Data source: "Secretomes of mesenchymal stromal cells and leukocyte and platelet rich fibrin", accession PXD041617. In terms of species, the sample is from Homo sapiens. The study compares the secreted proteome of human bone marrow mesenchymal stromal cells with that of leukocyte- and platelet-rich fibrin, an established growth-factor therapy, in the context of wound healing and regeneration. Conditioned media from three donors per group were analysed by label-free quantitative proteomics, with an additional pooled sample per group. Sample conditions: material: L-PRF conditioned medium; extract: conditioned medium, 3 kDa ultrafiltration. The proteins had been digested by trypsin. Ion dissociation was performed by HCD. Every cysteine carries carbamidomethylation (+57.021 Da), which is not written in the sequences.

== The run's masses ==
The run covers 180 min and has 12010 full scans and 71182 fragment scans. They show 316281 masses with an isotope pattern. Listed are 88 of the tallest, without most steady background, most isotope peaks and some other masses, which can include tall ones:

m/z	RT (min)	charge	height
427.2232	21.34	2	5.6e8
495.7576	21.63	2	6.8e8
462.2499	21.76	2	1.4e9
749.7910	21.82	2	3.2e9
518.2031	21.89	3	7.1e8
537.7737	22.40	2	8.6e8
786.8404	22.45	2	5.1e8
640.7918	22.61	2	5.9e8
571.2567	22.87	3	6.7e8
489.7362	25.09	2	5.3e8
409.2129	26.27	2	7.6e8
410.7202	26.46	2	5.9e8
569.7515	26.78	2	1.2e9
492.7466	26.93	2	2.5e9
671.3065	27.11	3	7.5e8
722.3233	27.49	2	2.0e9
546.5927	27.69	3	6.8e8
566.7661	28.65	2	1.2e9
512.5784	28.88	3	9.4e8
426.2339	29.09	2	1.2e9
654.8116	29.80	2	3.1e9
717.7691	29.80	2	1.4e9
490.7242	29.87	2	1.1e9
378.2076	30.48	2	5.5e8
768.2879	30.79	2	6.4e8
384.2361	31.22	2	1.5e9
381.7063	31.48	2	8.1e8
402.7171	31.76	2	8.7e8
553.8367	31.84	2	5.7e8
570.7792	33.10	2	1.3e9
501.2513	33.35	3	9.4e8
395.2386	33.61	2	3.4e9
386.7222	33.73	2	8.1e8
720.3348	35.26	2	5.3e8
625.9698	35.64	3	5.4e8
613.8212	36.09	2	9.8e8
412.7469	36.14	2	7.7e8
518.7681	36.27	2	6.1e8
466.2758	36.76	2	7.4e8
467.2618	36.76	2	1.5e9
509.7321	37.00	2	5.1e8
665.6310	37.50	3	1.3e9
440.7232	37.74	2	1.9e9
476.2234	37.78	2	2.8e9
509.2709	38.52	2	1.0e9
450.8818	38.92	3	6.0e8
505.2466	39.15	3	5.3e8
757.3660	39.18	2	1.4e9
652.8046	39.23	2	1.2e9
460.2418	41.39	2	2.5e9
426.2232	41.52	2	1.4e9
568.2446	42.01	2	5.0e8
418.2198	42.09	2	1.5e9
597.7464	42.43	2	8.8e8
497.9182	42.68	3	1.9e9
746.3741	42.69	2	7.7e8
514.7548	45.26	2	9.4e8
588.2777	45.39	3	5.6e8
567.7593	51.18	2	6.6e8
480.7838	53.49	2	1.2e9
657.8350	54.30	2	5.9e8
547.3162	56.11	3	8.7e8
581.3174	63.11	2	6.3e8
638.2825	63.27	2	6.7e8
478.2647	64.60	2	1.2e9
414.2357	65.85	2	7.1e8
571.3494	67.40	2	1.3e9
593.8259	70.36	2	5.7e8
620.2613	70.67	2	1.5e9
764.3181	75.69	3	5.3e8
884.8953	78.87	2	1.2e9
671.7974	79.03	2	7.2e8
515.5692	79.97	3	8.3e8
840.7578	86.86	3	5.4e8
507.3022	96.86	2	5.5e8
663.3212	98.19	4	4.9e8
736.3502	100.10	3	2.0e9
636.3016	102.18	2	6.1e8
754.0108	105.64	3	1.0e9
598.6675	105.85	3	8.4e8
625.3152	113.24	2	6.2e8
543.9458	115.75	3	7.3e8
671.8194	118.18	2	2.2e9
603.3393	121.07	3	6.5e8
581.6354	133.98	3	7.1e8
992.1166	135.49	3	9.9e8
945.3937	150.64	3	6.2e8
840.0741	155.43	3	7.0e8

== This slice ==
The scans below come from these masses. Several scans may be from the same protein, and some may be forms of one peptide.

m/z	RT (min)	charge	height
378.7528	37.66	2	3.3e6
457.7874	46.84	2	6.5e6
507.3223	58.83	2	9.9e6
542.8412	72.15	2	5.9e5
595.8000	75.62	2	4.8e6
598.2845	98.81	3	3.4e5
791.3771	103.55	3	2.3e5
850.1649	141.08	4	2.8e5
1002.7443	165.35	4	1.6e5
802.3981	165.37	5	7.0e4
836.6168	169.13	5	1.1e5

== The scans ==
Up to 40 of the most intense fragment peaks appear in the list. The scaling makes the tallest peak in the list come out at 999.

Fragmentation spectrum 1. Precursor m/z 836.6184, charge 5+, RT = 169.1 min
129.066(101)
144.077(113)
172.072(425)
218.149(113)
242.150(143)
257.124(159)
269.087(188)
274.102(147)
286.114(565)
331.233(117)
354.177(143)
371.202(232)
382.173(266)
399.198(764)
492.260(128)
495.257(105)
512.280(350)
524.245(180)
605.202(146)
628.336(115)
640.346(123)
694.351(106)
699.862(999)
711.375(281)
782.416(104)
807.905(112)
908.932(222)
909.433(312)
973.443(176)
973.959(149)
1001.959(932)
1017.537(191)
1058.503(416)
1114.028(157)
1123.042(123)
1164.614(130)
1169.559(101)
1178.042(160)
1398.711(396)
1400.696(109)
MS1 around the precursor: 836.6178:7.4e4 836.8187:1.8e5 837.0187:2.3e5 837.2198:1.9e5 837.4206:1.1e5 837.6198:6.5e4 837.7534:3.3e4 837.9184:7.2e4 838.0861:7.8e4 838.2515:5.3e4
Sequence: (carb)-QNLLQAAGNVGQASGELLQQIGESDTDPHFQDALMQLAK (uncertain, 40%)
Annotated peaks: 699.862 y12²⁺; 1001.959 y18²⁺; 399.198 b3; 286.114 b2; 172.072 b1; 1058.503 y19²⁺; 1398.711 y12; 512.280 b4; 909.433 y16²⁺ 13C; 711.375 b6; 382.173 b3-NH3; 371.202 a3; 908.932 y16²⁺; 1017.537 y9; 269.087 b2-NH3; 973.443 y17²⁺; 1178.042 y21-NH3²⁺; 257.124 internal QQ; 1114.028 y20-NH3²⁺; 274.102 internal SGE; 242.150 internal LQ; 1164.614 y10; 640.346 b5; 331.233 y3; 218.149 y2; 144.077 a1; 807.905 y14²⁺; 694.351 b6-NH3; 495.257 b4-NH3; 782.416 b7; 129.066 internal AG

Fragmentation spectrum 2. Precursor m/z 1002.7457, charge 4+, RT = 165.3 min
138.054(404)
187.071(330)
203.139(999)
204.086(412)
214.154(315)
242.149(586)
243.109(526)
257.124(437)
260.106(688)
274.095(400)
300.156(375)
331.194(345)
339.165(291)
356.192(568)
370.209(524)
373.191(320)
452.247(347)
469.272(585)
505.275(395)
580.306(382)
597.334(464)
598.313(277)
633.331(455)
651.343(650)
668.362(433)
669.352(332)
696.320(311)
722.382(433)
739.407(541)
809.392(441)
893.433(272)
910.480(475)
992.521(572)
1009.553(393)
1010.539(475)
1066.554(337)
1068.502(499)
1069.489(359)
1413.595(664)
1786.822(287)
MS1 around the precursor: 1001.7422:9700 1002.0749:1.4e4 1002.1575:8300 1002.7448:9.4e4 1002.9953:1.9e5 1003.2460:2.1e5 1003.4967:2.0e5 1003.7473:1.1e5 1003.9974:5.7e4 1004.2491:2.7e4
Sequence: QNLLQAAGNVGQASGELLQQIGESDTDPHFQDALMQLA (probable, 85%)
Annotated peaks: 203.139 y2; 260.106 internal MQ; 651.343 b6-NH3; 242.149 internal LQ; 469.272 b4; 992.521 b10-NH3; 356.192 b3; 739.407 b7; 243.109 b2; 370.209 internal LQQ; 910.480 b9; 597.334 b5; 257.124 internal QQ; 722.382 b7-NH3; 668.362 b6; 1009.553 b10; 580.306 b5-NH3; 300.156 internal GEL; 452.247 b4-NH3; 331.194 y3; 1066.554 b11; 187.071 internal GE; 373.191 internal LMQ; 214.154 internal LQ-CO; 339.165 b3-NH3; 893.433 b9-NH3

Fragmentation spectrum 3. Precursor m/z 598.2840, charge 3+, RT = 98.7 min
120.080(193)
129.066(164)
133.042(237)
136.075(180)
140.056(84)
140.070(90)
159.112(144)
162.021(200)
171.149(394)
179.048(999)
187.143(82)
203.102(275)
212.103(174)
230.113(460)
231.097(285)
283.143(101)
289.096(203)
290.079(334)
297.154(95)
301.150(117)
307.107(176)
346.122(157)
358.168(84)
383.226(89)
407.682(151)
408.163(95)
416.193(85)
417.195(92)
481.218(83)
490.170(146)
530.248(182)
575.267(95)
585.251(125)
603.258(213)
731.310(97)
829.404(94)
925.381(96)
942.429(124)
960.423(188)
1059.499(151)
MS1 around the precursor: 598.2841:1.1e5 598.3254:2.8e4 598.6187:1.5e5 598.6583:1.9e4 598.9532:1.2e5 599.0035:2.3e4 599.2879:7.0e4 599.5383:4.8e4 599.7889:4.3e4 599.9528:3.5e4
Sequence: TEDSGLQTQVIAAATQC (secure, 99%)
Annotated peaks: 179.048 y1; 230.113 internal QT; 290.079 y2-NH3; 231.097 b2; 203.102 a2; 133.042 C(cam) immonium; 603.258 b6; 289.096 y2-H2O; 960.423 b9; 307.107 y2; 212.103 internal QT-H2O; 346.122 b3; 1059.499 b10; 490.170 b5; 585.251 b6-H2O; 301.150 internal ATQ; 731.310 b7; 575.267 a6; 358.168 internal QTQ

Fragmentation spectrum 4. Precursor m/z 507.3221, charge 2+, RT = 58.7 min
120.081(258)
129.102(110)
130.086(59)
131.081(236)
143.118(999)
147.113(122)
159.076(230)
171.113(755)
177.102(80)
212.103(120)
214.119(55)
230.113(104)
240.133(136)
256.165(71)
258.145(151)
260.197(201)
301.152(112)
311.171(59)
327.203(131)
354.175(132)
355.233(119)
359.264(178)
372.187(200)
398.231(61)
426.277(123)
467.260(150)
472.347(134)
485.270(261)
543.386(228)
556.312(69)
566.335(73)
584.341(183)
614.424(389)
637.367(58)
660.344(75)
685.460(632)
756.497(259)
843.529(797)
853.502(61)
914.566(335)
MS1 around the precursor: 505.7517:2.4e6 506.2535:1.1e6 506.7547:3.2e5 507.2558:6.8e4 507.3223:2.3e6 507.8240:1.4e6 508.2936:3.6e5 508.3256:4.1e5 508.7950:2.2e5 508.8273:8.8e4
Sequence: VASAAAALVLK (secure, 99%)
Annotated peaks: 143.118 a2; 843.529 y9; 171.113 b2; 685.460 y7; 614.424 y6; 914.566 y10; 756.497 y8; 131.081 internal AS-CO; 159.076 internal AS; 543.386 y5; 260.197 y2; 359.264 y3; 258.145 b3; 240.133 b3-H2O; 472.347 y4; 327.203 internal AAAL; 147.113 y1; 212.103 internal ASA-H2O; 355.233 internal AALV; 301.152 internal ASAA; 129.102 y1-H2O; 230.113 internal ASA; 256.165 internal AAL; 311.171 b4-H2O; 130.086 y1-NH3; 637.367 b8-H2O; 214.119 internal AAA

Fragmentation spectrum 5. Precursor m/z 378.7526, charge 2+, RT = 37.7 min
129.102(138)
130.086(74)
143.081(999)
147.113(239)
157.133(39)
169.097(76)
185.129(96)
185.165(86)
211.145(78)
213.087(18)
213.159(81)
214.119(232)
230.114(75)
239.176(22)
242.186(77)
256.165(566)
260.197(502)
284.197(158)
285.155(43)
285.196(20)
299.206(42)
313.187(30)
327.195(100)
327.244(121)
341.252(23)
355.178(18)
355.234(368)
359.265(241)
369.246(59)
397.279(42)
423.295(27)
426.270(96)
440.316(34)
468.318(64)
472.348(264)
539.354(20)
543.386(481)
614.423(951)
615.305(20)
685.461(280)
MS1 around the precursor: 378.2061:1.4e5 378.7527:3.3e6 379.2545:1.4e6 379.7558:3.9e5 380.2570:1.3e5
Compared with scan 4, the neutral mass is about 257.14 Da lighter. The peaks in common include scan 4's y1, y2, y3, y4, y5, y6 and y7.
Sequence: AAAALVLK (secure, 99%)
Annotated peaks: 143.081 b2; 614.423 y6; 256.165 internal AAL; 260.197 y2; 543.386 y5; 355.234 internal AALV; 685.461 y7; 472.348 y4; 359.265 y3; 147.113 y1; 214.119 b3; 284.197 internal ALV; 129.102 y1-H2O; 185.129 internal AL; 185.165 internal LV-CO; 213.159 internal LV; 242.186 y2-H2O; 130.086 y1-NH3; 285.155 b4; 397.279 internal ALVL; 157.133 internal AL-CO; 341.252 y3-H2O

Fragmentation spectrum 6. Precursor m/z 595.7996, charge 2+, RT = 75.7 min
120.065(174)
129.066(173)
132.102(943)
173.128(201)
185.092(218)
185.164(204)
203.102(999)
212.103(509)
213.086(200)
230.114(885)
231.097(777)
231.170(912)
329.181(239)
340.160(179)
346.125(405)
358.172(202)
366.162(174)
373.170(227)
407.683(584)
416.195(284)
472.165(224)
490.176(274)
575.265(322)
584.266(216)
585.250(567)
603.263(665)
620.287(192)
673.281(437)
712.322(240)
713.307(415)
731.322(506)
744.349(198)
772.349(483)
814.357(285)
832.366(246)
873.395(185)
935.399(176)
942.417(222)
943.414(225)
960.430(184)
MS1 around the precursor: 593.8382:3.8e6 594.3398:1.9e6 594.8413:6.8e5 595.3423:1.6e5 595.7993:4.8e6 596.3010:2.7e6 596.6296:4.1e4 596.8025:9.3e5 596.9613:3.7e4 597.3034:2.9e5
Against scan 3, this peptide measures about 602.25 Da lighter. The peaks in common include that scan's b2, b3, b5, b6, b7 and b9.
Sequence: TEDSGLQTQVI (secure, 99%)
Annotated peaks: 203.102 a2; 132.102 y1; 231.170 y2; 230.114 internal QT; 231.097 b2; 603.263 b6; 585.250 b6-H2O; 212.103 internal QT-H2O; 731.322 b7; 713.307 b7-H2O; 346.125 b3; 575.265 a6; 814.357 b8-H2O; 490.176 b5; 832.366 b8; 329.181 internal TQV; 373.170 internal DSGL; 943.414 b9-H2O 13C; 472.165 b5-H2O; 942.417 b9-H2O; 358.172 internal QTQ; 213.086 b2-H2O; 960.430 b9; 340.160 internal QTQ-H2O

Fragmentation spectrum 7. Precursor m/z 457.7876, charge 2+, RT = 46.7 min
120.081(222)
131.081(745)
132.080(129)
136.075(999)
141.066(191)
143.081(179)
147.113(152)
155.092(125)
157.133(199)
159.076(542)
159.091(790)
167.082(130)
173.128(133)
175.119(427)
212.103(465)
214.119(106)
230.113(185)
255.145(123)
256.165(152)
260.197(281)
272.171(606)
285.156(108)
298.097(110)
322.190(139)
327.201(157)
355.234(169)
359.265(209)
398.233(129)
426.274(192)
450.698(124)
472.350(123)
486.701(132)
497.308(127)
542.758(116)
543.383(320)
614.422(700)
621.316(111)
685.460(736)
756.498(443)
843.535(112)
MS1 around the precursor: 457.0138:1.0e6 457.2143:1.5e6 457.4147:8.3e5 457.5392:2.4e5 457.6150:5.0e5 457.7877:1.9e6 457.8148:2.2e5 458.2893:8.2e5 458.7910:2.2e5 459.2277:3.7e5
Relative to scan 4, this peptide measures about 99.07 Da lighter. Recurring here: scan 4's y2, y3, y4, y5, y6, y7, y8 and y9. Shifted by that mass: scan 4's b3 to 159.076 (b2 here).
Sequence: ASAAAALVLK (secure, 99%)
Annotated peaks: 131.081 a2; 685.460 y7; 614.422 y6; 159.076 b2; 212.103 b3-H2O; 756.498 y8; 543.383 y5; 260.197 y2; 359.265 y3; 141.066 b2-H2O; 230.113 b3; 143.081 internal AA; 355.234 internal AALV; 327.201 internal AAAL; 147.113 y1; 256.165 internal AAL; 472.350 y4; 843.535 y9; 285.156 internal AAAA; 214.119 internal AAA

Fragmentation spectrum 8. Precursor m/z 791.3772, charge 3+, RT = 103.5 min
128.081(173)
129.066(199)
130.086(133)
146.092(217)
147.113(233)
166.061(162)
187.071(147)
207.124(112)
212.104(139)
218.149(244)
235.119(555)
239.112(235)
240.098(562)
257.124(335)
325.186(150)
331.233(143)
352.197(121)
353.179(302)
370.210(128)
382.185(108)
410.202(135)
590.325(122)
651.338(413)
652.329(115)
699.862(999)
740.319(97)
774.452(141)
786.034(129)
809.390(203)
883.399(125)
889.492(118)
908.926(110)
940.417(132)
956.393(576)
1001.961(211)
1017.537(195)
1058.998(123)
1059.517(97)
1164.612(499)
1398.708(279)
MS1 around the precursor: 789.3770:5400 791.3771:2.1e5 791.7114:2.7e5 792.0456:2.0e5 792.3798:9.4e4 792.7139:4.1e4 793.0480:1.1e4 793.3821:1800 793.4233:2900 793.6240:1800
Sequence: QQIGESDTDPHFQDALMQLAK (secure, 99%)
Annotated peaks: 699.862 y12²⁺; 956.393 b9-H2O; 240.098 b2-NH3; 235.119 internal PH; 1164.612 y10; 651.338 y11²⁺; 257.124 b2; 353.179 b3-NH3; 1398.708 y12; 218.149 y2; 239.112 b2-H2O; 147.113 y1; 1001.961 y18²⁺; 1017.537 y9; 187.071 internal GE; 331.233 y3; 774.452 y7; 410.202 b4-NH3; 130.086 y1-NH3; 370.210 b3; 883.399 b16-NH3²⁺; 590.325 y5; 352.197 b3-H2O; 889.492 y8; 207.124 internal PH-CO; 908.926 y16²⁺; 382.185 internal PHF; 740.319 b7-H2O

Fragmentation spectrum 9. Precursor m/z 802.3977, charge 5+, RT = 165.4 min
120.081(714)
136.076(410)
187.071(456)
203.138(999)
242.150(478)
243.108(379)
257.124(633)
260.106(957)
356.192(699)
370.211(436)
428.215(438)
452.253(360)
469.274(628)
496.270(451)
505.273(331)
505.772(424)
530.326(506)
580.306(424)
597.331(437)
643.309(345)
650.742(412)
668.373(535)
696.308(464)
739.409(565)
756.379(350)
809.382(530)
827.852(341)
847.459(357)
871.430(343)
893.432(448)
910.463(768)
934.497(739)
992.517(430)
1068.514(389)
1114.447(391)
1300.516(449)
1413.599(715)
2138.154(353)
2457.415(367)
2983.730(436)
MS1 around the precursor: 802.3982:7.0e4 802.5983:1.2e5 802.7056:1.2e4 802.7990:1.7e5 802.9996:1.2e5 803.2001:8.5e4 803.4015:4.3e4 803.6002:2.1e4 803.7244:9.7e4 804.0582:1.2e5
The same neutral mass as scan 2, in a different charge state and at about the same time. The peaks in common include scan 2's b2, b3, b4, b5, b6, b7, b9 and y2.
Sequence: QNLLQAAGNVGQASGELLQQIGESDTDPHFQDALMQLA (uncertain, 55%)
Annotated peaks: 203.138 y2; 910.463 b9; 120.081 F immonium; 356.192 b3; 257.124 internal GQA; 469.274 b4; 739.409 b7; 668.373 b6; 696.308 internal PHFQDA; 893.432 b9-NH3; 428.215 internal QIGE; 597.331 b5; 992.517 b10-NH3; 580.306 b5-NH3; 243.108 b2; 452.253 b4-NH3; 871.430 y8-H2O

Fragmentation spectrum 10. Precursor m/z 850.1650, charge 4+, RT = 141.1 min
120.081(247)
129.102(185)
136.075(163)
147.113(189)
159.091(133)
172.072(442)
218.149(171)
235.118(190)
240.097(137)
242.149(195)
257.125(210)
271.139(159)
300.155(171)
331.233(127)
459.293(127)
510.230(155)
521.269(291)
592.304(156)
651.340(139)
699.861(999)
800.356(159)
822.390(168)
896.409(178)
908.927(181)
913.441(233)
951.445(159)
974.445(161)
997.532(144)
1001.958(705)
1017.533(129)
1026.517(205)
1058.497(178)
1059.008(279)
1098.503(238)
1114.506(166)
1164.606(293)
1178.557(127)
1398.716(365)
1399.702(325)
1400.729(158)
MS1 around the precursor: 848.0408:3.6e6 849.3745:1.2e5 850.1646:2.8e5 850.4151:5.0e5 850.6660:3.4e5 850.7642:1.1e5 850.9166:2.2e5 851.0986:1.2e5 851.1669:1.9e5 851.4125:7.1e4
Relative to scan 8, the neutral mass is about 1025.52 Da heavier. Shared peaks include that scan's y3, y9, y10, y11²⁺, y12, y12²⁺, y16²⁺ and y18²⁺.
Sequence: GNVGQASGELLQQIGESDTDPHFQDALMQLAK (secure, 99%)
Annotated peaks: 699.861 y12²⁺; 1001.958 y18²⁺; 172.072 b2; 1398.716 y12; 1164.606 y10; 1059.008 y19²⁺ 13C; 120.081 F immonium; 913.441 b10; 257.125 internal QQ; 1026.517 b11; 242.149 internal LQ; 235.118 internal PH; 147.113 y1; 129.102 y1-H2O; 908.927 y16²⁺; 1058.497 y19²⁺; 896.409 b10-NH3; 218.149 y2; 300.155 internal GEL; 800.356 b9; 271.139 b3; 510.230 b6-NH3; 651.340 y11²⁺; 1017.533 y9; 459.293 y4; 331.233 y3

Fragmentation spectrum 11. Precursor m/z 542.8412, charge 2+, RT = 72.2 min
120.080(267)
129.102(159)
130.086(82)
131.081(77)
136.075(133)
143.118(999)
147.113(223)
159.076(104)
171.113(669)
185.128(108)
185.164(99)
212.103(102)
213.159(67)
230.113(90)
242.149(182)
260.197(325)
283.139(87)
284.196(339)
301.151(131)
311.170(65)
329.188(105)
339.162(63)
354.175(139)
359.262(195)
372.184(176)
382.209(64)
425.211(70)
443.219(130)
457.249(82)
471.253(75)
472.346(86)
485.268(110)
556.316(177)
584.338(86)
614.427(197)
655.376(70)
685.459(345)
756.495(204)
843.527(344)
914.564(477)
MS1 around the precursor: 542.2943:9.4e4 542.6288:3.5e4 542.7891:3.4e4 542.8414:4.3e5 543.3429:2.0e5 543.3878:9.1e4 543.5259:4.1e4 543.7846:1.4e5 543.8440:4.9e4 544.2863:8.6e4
Relative to scan 4, this peptide measures about 71.04 Da heavier. The peaks in common include that scan's y2, y3, y4, y6, y7, y8, y9 and y10. Moved by the same mass: scan 4's b2 to 242.149 (b3 here).
Sequence: AVASAAAALVLK (secure, 99%)
Annotated peaks: 143.118 a2; 171.113 b2; 914.564 y10; 685.459 y7; 843.527 y9; 284.196 internal ALV; 260.197 y2; 147.113 y1; 756.495 y8; 614.427 y6; 359.262 y3; 242.149 b3; 129.102 y1-H2O; 301.151 internal ASAA; 185.128 internal AL; 159.076 internal AS; 212.103 internal ASA-H2O; 185.164 internal LV-CO; 230.113 internal ASA; 472.346 y4; 130.086 y1-NH3; 131.081 internal AS-CO; 471.253 b6; 213.159 internal LV; 311.170 b4-H2O; 382.209 b5-H2O

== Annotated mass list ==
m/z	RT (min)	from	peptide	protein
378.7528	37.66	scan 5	AAAALVLK	TLN1
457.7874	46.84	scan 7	ASAAAALVLK	TLN1
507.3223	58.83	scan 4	VASAAAALVLK	TLN1
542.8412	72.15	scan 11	AVASAAAALVLK	TLN1
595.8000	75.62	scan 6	TEDSGLQTQVI	TLN1
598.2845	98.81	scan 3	TEDSGLQTQVIAAATQC	TLN1
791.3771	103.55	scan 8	QQIGESDTDPHFQDALMQLAK	TLN1
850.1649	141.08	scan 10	GNVGQASGELLQQIGESDTDPHFQDALMQLAK	TLN1
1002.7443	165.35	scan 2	QNLLQAAGNVGQASGELLQQIGESDTDPHFQDALMQLA	TLN1
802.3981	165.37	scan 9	QNLLQAAGNVGQASGELLQQIGESDTDPHFQDALMQLA (uncertain)	TLN1, if the peptide is right
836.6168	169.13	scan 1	(carb)-QNLLQAAGNVGQASGELLQQIGESDTDPHFQDALMQLAK (only a guess)	TLN1, if the peptide is right

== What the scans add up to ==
- Scans 2, 3, 4, 5, 6, 7, 8, 10 and 11: 9 peptides of Talin-1 (TLN1, Q9Y490). These scans cover residues 635-685 and 693-709 of its 2541 residues. Scans 1 and 9 may belong here too.